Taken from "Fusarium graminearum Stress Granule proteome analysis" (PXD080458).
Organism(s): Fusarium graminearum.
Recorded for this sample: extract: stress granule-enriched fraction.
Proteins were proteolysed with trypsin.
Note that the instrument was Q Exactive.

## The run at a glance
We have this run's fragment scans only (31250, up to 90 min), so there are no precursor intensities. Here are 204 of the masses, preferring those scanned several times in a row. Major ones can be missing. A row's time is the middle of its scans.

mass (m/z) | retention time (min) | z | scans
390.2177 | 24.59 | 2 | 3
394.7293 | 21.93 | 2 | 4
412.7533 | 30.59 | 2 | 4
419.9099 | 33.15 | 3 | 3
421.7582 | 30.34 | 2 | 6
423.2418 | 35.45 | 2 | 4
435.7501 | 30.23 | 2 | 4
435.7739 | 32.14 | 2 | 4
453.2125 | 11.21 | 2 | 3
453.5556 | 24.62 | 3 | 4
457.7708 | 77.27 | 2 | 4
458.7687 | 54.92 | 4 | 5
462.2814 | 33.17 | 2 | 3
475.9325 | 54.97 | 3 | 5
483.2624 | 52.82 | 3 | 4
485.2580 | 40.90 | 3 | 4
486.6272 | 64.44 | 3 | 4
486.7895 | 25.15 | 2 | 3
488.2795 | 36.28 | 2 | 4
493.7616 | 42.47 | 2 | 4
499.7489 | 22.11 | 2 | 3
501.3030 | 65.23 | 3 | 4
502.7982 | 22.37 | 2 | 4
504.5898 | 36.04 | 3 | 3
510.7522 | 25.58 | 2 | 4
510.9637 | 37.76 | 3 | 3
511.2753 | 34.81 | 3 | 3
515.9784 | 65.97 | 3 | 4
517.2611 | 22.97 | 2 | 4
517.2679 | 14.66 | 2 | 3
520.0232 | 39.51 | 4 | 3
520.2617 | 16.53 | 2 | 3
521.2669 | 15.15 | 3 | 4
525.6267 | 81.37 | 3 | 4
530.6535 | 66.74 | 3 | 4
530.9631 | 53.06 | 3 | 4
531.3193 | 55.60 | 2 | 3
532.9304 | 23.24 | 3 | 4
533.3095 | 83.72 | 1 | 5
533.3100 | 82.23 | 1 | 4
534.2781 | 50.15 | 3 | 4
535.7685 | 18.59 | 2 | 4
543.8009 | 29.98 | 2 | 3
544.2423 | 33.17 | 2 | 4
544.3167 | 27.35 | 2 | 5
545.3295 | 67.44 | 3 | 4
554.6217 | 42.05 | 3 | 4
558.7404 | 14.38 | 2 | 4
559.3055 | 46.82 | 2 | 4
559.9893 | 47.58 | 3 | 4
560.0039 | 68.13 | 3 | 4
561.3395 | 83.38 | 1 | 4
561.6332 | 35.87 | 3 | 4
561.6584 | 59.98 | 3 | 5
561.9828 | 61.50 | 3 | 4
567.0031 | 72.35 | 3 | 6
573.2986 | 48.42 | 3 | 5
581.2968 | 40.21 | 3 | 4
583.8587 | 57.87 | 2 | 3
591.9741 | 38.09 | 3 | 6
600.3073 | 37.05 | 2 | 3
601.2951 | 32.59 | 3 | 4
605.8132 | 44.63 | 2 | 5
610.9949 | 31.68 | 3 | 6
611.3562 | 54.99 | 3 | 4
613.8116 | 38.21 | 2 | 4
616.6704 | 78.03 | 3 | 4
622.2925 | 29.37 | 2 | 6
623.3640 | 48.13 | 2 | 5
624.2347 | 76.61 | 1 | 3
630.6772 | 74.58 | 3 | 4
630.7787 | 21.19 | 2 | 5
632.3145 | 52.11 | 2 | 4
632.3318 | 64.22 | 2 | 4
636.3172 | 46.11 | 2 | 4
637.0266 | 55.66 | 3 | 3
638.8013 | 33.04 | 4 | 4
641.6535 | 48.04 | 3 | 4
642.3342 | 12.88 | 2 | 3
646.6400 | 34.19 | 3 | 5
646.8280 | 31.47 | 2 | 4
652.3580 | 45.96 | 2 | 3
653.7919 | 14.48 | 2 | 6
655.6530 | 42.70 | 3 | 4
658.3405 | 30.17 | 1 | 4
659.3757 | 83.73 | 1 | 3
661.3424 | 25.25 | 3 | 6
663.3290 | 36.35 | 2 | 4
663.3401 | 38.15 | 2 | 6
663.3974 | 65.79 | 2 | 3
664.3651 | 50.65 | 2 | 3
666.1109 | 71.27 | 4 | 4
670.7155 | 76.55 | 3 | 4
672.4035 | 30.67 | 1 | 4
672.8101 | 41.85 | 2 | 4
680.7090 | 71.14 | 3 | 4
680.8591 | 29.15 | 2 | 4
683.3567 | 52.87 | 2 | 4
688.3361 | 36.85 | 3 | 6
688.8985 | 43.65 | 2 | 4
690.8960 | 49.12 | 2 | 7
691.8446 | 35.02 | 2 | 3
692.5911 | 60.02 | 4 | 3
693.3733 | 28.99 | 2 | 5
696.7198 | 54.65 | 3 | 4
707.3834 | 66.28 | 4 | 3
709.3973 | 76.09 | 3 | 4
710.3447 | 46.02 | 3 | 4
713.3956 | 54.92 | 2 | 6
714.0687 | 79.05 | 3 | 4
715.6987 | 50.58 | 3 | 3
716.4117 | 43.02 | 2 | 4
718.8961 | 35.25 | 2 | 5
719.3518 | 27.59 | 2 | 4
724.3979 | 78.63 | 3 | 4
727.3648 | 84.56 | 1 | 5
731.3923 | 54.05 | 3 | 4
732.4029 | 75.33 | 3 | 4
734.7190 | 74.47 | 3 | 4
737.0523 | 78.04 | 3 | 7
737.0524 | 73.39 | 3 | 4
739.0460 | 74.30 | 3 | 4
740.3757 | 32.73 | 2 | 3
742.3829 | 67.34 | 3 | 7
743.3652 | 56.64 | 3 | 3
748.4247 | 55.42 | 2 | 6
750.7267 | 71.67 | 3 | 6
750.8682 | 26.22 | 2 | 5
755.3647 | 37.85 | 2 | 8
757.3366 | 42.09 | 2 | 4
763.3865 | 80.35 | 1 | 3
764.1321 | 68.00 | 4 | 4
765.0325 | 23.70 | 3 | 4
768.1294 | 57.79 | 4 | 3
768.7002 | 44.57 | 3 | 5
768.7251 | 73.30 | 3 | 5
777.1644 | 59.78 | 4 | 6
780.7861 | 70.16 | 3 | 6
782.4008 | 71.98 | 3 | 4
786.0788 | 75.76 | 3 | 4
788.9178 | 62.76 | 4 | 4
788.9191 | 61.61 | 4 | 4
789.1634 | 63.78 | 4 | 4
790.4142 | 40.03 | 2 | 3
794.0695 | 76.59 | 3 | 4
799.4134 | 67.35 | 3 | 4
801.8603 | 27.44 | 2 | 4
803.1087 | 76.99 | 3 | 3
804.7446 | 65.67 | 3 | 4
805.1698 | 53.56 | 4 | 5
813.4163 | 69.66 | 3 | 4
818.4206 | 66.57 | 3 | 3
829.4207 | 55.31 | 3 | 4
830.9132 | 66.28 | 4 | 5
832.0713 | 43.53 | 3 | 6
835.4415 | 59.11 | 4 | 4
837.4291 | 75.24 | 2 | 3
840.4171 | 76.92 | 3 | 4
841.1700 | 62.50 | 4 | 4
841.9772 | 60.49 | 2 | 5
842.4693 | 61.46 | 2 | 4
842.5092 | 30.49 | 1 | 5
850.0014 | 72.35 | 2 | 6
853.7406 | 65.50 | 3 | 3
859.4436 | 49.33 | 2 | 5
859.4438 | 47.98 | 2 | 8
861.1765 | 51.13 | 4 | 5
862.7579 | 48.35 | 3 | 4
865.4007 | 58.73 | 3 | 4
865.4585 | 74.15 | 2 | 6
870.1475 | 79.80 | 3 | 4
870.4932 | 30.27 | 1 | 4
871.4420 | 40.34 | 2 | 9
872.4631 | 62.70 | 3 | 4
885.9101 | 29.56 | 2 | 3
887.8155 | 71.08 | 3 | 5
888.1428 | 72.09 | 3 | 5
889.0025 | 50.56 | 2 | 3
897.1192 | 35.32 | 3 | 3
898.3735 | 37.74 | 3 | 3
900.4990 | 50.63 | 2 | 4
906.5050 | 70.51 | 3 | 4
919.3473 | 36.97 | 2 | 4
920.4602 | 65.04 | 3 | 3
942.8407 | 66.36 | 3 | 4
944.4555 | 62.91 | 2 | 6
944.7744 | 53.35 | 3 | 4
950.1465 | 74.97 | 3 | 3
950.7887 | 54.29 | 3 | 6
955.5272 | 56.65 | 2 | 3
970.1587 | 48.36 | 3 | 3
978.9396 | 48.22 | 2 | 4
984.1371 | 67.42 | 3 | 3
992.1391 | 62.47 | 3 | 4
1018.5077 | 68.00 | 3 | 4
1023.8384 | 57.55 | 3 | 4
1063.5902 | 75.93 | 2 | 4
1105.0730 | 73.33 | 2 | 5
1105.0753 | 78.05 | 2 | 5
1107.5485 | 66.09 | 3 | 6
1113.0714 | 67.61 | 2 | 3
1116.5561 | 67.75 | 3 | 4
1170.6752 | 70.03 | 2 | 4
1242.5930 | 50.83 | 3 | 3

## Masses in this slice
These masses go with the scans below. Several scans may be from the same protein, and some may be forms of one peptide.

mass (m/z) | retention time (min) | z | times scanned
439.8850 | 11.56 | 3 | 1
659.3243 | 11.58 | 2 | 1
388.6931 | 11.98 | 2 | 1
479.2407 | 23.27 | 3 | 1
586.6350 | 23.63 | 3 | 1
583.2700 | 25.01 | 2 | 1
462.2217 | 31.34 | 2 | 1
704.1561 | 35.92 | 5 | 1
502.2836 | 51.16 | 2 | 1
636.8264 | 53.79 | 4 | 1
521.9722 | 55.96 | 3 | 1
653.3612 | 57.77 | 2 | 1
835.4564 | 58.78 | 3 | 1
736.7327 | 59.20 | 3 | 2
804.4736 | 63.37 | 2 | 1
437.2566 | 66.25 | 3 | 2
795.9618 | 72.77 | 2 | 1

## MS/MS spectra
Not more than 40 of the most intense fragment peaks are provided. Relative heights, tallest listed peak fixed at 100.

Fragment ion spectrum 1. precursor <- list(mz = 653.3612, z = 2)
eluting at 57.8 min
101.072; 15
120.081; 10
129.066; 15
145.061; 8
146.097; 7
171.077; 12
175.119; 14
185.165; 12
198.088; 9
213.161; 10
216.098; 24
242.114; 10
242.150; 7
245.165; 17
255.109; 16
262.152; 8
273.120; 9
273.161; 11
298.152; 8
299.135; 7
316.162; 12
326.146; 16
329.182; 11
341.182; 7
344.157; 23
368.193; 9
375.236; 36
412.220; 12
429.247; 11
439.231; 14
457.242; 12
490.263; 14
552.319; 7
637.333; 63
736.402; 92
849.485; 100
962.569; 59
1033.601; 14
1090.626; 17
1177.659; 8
Peak labels: 175.119 y1, 262.152 y2, 375.236 y3, 490.263 y4, 637.333 y5, 736.402 y6, 849.485 y7, 962.569 y8, 1033.601 y9, 1090.626 y10, 1177.659 y11, 129.066 b2, 216.098 b3, 273.120 b4, 344.157 b5, 457.242 b6, 198.088 b3-H2O, 255.109 b4-H2O, 326.146 b5-H2O, 439.231 b6-H2O, 552.319 b7-H2O, 101.072 a2, 316.162 a5, 429.247 a6, 145.061 int SG, 185.165 int LV-CO, 213.161 int LV, 242.150 int GAL, 329.182 int SGAL, 120.081 Imm-F
Candidate peptides:
1. GASGALLVFDLSR [99%]

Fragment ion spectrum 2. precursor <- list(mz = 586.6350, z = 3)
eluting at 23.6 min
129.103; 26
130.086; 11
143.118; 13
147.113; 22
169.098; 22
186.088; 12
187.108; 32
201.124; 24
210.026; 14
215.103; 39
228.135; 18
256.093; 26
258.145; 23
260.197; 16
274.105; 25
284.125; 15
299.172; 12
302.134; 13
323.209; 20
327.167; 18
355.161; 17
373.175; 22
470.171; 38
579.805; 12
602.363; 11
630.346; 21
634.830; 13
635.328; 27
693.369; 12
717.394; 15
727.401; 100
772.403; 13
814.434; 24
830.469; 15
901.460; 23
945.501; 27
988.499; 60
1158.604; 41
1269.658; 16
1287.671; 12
Peak labels: 147.113 y1, 630.346 y5, 727.401 y6, 814.434 y7, 901.460 y8, 988.499 y9, 1158.604 y11, 579.805 y11++, 693.369 y13++, 772.403 y15++, 215.103 b2, 302.134 b3, 373.175 b4, 129.103 y1-H2O, 130.086 y1-NH3, 258.145 y2-H2O, 634.830 y12-H2O++, 635.328 y12-NH3++, 284.125 b3-H2O, 355.161 b4-H2O, 187.108 a2, 186.088 int QG, 201.124 int LS, 228.135 int VQ, 256.093 int DSA-H2O, 274.105 int DSA, 299.172 int AVQ, 323.209 int PPK
Candidate peptides:
1. VDSAVQGLSSSPPKEEK [99%]

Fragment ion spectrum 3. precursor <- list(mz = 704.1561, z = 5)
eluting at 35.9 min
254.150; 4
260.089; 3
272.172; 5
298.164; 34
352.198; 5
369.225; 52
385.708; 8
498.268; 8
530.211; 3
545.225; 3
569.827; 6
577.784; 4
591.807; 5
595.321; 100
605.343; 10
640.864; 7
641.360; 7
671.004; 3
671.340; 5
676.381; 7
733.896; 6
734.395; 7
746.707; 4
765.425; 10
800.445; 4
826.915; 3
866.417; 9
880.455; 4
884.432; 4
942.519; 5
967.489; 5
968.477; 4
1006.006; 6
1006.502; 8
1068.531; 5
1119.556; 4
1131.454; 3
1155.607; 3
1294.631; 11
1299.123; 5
Peak labels: 272.172 y2, 369.225 y3, 498.268 y4, 595.321 y5, 298.164 y5++, 765.425 y7, 880.455 y8, 967.489 y9, 1068.531 y10, 1294.631 y12, 352.198 y3-NH3, 254.150 int PVG, 260.089 int SDG, 530.211 int PETSD
Candidate peptides:
1. IVPVGPPHSKPGALAAADGEDKDPETSDGLPEPPR [90%]

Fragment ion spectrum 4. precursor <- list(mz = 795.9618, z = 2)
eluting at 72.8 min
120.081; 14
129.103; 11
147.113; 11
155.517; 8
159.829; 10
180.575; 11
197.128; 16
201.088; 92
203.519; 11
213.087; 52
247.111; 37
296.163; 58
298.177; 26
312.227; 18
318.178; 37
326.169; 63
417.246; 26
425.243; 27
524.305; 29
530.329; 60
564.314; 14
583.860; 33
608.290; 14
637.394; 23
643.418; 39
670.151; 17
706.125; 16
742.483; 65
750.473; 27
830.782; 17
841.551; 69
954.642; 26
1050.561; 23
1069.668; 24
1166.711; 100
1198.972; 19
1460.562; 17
Peak labels: 147.113 y1, 318.178 y3, 417.246 y4, 530.329 y5, 643.418 y6, 742.483 y7, 841.551 y8, 954.642 y9, 1069.668 y10, 1166.711 y11, 583.860 y11++, 296.163 b3, 129.103 y1-H2O, 197.128 a2, 201.088 int AE, 213.087 int PD, 312.227 int IVV, 326.169 int PDI, 425.243 int PDIV, 524.305 int PDIVV, 637.394 int PDIVVI
Candidate peptides:
1. [Gln->pyro-Glu]-QIAEPDIVVILVGNK [99%]

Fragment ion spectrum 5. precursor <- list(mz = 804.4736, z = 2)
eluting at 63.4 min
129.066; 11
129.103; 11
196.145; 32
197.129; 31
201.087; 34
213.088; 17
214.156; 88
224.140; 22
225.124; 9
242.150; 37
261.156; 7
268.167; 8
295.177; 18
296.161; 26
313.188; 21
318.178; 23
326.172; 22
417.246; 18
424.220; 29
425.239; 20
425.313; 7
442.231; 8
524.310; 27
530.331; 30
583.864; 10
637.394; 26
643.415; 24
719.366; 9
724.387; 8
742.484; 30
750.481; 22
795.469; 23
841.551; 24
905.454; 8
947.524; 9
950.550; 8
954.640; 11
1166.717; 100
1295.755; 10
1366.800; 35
Relative to scan 4, the neutral mass is about 17.02 Da heavier. Shared peaks include scan 4's y4, y5, y6, y7, y8, y9, y11 and y11++. Shifted by that mass: scan 4's b3 to 313.188.
Peak labels: 261.156 y2, 318.178 y3, 417.246 y4, 530.331 y5, 643.415 y6, 742.484 y7, 841.551 y8, 954.640 y9, 1166.717 y11, 583.864 y11++, 1295.755 y12, 1366.800 y13, 242.150 b2, 313.188 b3, 442.231 b4, 129.103 y1-H2O, 224.140 b2-H2O, 225.124 b2-NH3, 295.177 b3-H2O, 296.161 b3-NH3, 424.220 b4-H2O, 947.524 b9-H2O, 214.156 a2, 795.469 prec-H2O++, 201.087 int AE, 213.088 int PD, 326.172 int PDI, 425.239 int PDIV, 425.313 int IVVI, 524.310 int PDIVV, 637.394 int PDIVVI
Candidate peptides:
1. QIAEPDIVVILVGNK [99%]

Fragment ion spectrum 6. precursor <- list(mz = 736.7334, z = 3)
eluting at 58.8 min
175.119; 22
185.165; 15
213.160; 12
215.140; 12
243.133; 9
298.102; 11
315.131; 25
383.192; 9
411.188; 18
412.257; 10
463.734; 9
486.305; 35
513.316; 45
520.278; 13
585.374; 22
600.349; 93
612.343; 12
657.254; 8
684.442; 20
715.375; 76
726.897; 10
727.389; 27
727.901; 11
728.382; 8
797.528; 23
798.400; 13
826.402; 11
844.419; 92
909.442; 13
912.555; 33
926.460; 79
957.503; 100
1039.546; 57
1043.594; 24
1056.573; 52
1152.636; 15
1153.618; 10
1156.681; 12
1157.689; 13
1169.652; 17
Peak labels: 175.119 y1, 513.316 y5, 600.349 y6, 715.375 y7, 844.419 y8, 957.503 y9, 1056.573 y10, 1169.652 y11, 412.257 b4, 612.343 b6, 798.400 b8, 926.460 b9, 1039.546 b10, 1152.636 b11, 826.402 y8-H2O, 520.278 y10-NH3++, 909.442 b9-NH3, 185.165 int LV-CO, 213.160 int LV, 215.140 int LE-CO, 243.133 int LE, 315.131 int DAQ
Candidate peptides:
1. LGLQAEDAQILVLEDSPAGIR [99%]

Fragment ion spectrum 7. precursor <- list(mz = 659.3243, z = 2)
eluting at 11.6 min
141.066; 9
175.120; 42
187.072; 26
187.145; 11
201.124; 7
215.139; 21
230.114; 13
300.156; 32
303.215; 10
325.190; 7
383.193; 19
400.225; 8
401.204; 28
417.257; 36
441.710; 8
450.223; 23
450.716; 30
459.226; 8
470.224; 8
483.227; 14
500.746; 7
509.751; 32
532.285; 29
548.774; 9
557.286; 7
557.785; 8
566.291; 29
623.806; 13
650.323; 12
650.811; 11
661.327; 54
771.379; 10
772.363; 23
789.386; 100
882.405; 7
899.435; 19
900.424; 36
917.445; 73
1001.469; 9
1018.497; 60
Peak labels: 175.120 y1, 303.215 y2, 417.257 y3, 532.285 y4, 661.327 y5, 789.386 y6, 917.445 y7, 459.226 y7++, 1018.497 y8, 509.751 y8++, 566.291 y9++, 623.806 y10++, 187.072 b2, 300.156 b3, 401.204 b4, 771.379 y6-H2O, 772.363 y6-NH3, 899.435 y7-H2O, 900.424 y7-NH3, 450.223 y7-H2O++, 450.716 y7-NH3++, 1001.469 y8-NH3, 500.746 y8-H2O++, 557.286 y9-H2O++, 383.193 b4-H2O, 650.323 prec-H2O++, 650.811 prec-NH3++, 187.145 int LT-CO, 215.139 int LT, 230.114 int TQ, 557.785 y9-H2O++ isotope
Candidate peptides:
1. ADLTQQEDNKR [99%]

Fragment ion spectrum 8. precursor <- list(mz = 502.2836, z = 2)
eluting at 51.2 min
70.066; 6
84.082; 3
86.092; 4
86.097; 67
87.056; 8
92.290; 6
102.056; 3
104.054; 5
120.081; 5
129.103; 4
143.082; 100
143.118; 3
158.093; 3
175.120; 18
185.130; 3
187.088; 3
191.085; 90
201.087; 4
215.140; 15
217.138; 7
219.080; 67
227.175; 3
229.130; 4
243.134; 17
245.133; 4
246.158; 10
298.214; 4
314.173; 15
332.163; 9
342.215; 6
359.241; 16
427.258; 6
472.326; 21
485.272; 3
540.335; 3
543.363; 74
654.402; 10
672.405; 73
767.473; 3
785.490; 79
Peak labels: 175.120 y1, 246.158 y2, 359.241 y3, 472.326 y4, 543.363 y5, 672.405 y6, 785.490 y7, 219.080 b2, 332.163 b3, 158.093 y1-NH3, 229.130 y2-NH3, 342.215 y3-NH3, 767.473 y7-H2O, 191.085 a2, 185.130 int AL, 201.087 int EA, 215.140 int LE-CO, 217.138 int ML-CO, 227.175 int LI, 243.134 int LE, 245.133 int ML, 298.214 int ALI, 314.173 int LEA, 427.258 int LEAL, 86.097 Imm-L/I, 102.056 Imm-E, 104.054 Imm-M
Candidate peptides:
1. SMLEALIAR [99%]

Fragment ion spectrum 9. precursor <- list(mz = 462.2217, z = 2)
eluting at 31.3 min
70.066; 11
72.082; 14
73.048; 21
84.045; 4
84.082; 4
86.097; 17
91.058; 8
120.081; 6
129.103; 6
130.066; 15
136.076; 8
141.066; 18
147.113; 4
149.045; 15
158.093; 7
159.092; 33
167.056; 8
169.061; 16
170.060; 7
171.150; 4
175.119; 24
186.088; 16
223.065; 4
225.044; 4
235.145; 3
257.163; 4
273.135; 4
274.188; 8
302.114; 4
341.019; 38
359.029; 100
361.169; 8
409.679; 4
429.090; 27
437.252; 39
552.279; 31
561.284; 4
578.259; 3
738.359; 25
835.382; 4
Peak labels: 175.119 y1, 274.188 y2, 437.252 y3, 552.279 y4, 738.359 y5, 186.088 b2, 257.163 y2-NH3, 361.169 y5-NH3++, 835.382 y6-NH3, 169.061 b2-NH3, 158.093 a2, 302.114 int WD, 72.082 Imm-V, 136.076 Imm-Y, 159.092 Imm-W
Candidate peptides:
1. ANWDYVR [99%]

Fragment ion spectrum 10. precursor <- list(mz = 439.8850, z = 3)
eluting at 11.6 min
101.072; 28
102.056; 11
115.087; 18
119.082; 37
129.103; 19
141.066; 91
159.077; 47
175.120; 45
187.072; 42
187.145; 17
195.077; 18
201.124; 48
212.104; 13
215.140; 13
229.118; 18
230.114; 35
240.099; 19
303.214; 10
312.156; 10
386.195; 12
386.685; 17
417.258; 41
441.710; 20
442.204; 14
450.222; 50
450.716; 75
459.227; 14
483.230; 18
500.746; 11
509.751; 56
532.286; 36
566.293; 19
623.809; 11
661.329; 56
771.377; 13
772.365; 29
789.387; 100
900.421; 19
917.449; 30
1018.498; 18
Same neutral mass as scan 7, at another charge and at about the same time. Shared peaks include scan 7's y5, y6, y7, y7++, y8, y8++, y9++ and y10++.
Peak labels: 175.120 y1, 303.214 y2, 417.258 y3, 532.286 y4, 661.329 y5, 789.387 y6, 917.449 y7, 459.227 y7++, 1018.498 y8, 509.751 y8++, 566.293 y9++, 623.809 y10++, 187.072 b2, 771.377 y6-H2O, 772.365 y6-NH3, 386.195 y6-H2O++, 386.685 y6-NH3++, 900.421 y7-NH3, 450.222 y7-H2O++, 450.716 y7-NH3++, 500.746 y8-H2O++, 159.077 a2, 187.145 int LT-CO, 201.124 int DL-CO, 212.104 int TQ-H2O, 215.140 int LT, 229.118 int DL, 230.114 int TQ, 101.072 Imm-Q, 102.056 Imm-E
Candidate peptides:
1. ADLTQQEDNKR [99%]

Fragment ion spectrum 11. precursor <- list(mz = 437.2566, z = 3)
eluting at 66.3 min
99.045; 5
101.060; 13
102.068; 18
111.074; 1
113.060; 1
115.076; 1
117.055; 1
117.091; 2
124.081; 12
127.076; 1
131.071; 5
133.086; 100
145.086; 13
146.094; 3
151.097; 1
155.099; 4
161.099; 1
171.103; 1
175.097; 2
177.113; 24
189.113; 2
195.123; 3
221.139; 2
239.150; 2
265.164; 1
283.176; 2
Peak labels: nothing assigned
Candidate peptides: unassigned

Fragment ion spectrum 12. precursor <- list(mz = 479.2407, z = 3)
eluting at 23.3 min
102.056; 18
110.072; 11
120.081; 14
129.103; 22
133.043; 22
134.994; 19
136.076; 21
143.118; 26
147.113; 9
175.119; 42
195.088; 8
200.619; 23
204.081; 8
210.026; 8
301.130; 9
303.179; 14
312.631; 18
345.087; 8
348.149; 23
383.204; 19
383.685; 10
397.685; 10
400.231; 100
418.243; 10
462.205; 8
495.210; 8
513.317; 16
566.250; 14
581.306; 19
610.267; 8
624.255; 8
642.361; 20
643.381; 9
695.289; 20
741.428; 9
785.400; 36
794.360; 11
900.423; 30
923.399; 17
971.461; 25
Peak labels: 175.119 y1, 303.179 y3, 400.231 y4, 200.619 y4++, 513.317 y5, 642.361 y6, 741.428 y7, 301.130 b2, 495.210 b4, 624.255 b5, 312.631 b5++, 695.289 b6, 348.149 b6++, 794.360 b7, 397.685 b7++, 923.399 b8, 462.205 b8++, 383.204 y4-NH3, 195.088 int HG, 102.056 Imm-E, 110.072 Imm-H, 136.076 Imm-Y
Candidate peptides:
1. YHGHEAVEIPGAR [99%]

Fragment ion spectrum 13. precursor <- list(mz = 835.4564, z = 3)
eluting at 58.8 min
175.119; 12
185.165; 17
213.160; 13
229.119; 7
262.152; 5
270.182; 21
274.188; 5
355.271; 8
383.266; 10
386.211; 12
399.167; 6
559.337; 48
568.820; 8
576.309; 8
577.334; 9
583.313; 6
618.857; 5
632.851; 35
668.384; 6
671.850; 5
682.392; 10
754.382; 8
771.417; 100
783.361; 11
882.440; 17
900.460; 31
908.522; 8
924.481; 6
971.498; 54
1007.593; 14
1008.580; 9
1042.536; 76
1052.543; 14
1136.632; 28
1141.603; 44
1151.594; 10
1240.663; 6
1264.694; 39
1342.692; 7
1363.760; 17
Peak labels: 175.119 y1, 274.188 y2, 559.337 y4, 771.417 y6, 386.211 y6++, 900.460 y7, 971.498 y8, 1042.536 y9, 1141.603 y10, 1240.663 y11, 213.160 b2, 270.182 b3, 383.266 b4, 908.522 b9, 1007.593 b10, 1136.632 b11, 568.820 b11++, 1264.694 b12, 632.851 b12++, 1363.760 b13, 1052.543 y19-H2O++, 185.165 a2, 355.271 a4, 229.119 int VE, 399.167 int PDW
Candidate peptides:
1. VLGLVTSHTVEQVVAAEPDWVVR [99%]

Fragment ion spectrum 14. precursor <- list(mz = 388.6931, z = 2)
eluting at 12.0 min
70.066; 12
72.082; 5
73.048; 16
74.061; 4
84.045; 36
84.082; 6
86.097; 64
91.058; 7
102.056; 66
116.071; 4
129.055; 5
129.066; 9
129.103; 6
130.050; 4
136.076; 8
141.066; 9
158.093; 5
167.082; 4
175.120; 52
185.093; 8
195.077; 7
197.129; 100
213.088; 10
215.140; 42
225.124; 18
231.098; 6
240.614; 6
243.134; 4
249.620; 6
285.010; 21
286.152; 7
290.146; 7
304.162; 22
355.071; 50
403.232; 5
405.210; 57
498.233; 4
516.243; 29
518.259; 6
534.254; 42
Peak labels: nothing assigned
Candidate peptides: unassigned

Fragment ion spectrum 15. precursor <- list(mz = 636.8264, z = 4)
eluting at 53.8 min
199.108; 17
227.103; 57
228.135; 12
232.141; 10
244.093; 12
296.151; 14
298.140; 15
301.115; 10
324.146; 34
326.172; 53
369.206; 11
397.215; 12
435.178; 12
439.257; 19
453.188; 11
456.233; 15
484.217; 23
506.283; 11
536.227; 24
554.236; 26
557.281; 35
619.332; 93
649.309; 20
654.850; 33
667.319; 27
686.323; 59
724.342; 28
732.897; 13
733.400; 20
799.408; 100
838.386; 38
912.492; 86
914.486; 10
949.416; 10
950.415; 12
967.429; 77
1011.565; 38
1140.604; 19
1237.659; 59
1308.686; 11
Peak labels: 232.141 y2, 456.233 y4, 557.281 y5, 686.323 y6, 799.408 y7, 912.492 y8, 1011.565 y9, 506.283 y9++, 1140.604 y10, 1237.659 y11, 619.332 y11++, 1308.686 y12, 654.850 y12++, 732.897 y14++, 324.146 b2, 453.188 b3, 554.236 b4, 667.319 b5, 724.342 b6, 838.386 b7, 967.429 b8, 484.217 b8++, 435.178 b3-H2O, 536.227 b4-H2O, 649.309 b5-H2O, 949.416 b8-H2O, 296.151 a2, 199.108 int PE-CO, 227.103 int PE, 228.135 int GVA, 244.093 int NE, 298.140 int APE, 301.115 int GNE, 326.172 int PEV, 439.257 int PEVI, 733.400 y14++ isotope
Candidate peptides:
1. HWETIGNEIGVAPEVILETSHGR [99%]

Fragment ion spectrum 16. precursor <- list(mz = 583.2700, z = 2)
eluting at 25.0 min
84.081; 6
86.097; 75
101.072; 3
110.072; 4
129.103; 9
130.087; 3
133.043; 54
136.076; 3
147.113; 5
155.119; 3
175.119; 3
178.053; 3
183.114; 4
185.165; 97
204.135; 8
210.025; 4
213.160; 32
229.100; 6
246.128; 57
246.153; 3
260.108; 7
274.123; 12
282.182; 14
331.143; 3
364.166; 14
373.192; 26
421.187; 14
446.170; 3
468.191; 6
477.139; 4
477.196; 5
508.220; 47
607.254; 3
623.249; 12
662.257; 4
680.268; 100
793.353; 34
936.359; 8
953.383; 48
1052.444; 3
Peak labels: 147.113 y1, 204.135 y2, 364.166 y3, 421.187 y4, 508.220 y5, 623.249 y6, 680.268 y7, 793.353 y8, 953.383 y9, 477.196 y9++, 1052.444 y10, 213.160 b2, 373.192 b3, 129.103 y1-H2O, 130.087 y1-NH3, 662.257 y7-H2O, 936.359 y9-NH3, 468.191 y9-H2O++, 185.165 a2, 246.128 int C[Carbamidomethyl]I-CO, 260.108 int VC[Carbamidomethyl], 274.123 int C[Carbamidomethyl]I, 331.143 int C[Carbamidomethyl]IG, 446.170 int C[Carbamidomethyl]IGD, 84.081 Imm-K-NH3, 86.097 Imm-L/I, 133.043 Imm-C(cam)
Candidate peptides:
1. LVC[Carbamidomethyl]IGDSGC[Carbamidomethyl]GK [99%]

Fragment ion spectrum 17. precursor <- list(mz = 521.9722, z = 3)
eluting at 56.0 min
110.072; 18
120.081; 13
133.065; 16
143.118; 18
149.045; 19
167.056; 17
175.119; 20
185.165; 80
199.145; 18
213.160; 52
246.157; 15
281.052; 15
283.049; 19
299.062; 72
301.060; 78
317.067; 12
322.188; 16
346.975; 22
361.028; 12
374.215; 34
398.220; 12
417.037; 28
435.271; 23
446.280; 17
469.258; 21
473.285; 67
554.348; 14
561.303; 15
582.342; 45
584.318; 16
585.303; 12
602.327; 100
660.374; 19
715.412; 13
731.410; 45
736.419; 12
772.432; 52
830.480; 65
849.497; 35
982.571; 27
Peak labels: 175.119 y1, 246.157 y2, 374.215 y3, 473.285 y4, 602.327 y5, 715.412 y6, 772.432 y7, 982.571 y9, 435.271 b4, 582.342 b5, 849.497 b8, 584.318 y5-H2O, 585.303 y5-NH3, 554.348 a5, 322.188 int ALH, 398.220 int LHF, 469.258 int ALHF, 110.072 Imm-H, 120.081 Imm-F
Candidate peptides:
1. IALHFPLGLEVQAR [98%]

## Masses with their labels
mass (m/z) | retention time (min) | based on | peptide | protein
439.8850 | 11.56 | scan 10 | ADLTQQEDNKR | GTP-binding protein rab2 (A0A2H3GEX9)
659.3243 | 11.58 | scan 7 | ADLTQQEDNKR | GTP-binding protein rab2 (A0A2H3GEX9)
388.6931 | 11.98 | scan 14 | unlabelled | -
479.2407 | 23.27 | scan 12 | YHGHEAVEIPGAR | Glycerol 3-phosphatase 1 (A0A2H3HBD2)
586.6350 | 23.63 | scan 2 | VDSAVQGLSSSPPKEEK | DUF6699 domain-containing protein (A0A2H3G0R1)
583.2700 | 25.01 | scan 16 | LVC[Carbamidomethyl]IGDSGC[Carbamidomethyl]GK | GTP-binding protein rab2 (A0A2H3GEX9)
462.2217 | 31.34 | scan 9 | ANWDYVR | Glycerol 3-phosphatase 1 (A0A2H3HBD2)
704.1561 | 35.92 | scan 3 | IVPVGPPHSKPGALAAADGEDKDPETSDGLPEPPR | GTP-binding protein rab2 (A0A2H3GEX9)
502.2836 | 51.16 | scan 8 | SMLEALIAR | Glycerol 3-phosphatase 1 (A0A2H3HBD2)
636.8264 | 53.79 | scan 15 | HWETIGNEIGVAPEVILETSHGR | Glycerol 3-phosphatase 1 (A0A2H3HBD2)
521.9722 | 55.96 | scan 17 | IALHFPLGLEVQAR | DUF6699 domain-containing protein (A0A2H3G0R1)
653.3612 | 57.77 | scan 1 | GASGALLVFDLSR | GTP-binding protein rab2 (A0A2H3GEX9)
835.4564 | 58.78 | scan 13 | VLGLVTSHTVEQVVAAEPDWVVR | Glycerol 3-phosphatase 1 (A0A2H3HBD2)
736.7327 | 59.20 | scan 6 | LGLQAEDAQILVLEDSPAGIR | Glycerol 3-phosphatase 1 (A0A2H3HBD2)
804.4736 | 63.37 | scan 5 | QIAEPDIVVILVGNK | GTP-binding protein rab2 (A0A2H3GEX9)
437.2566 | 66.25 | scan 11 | unlabelled | -
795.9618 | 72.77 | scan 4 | [Gln->pyro-Glu]-QIAEPDIVVILVGNK | GTP-binding protein rab2 (A0A2H3GEX9)

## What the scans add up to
- Scans 1, 3, 4, 5, 7, 10 and 16: 5 peptides of GTP-binding protein rab2 (FUG_LOCUS289761, A0A2H3GEX9, Gibberella zeae). These scans cover residues 12-22, 50-84, 117-129 and 145-170 of its 255 residues.
- Scans 2 and 17: 2 peptides of DUF6699 domain-containing protein (FUG_LOCUS804, A0A2H3G0R1, Gibberella zeae). These scans cover residues 8-24 and 88-101 of its 178 residues.
- Scans 6, 8, 9, 12, 13 and 15: 6 peptides of Glycerol 3-phosphatase 1 (FUG_LOCUS425984, A0A2H3HBD2, Gibberella zeae). These scans cover residues 37-59, 73-79, 88-109, 164-184 and 193-215 of its 240 residues.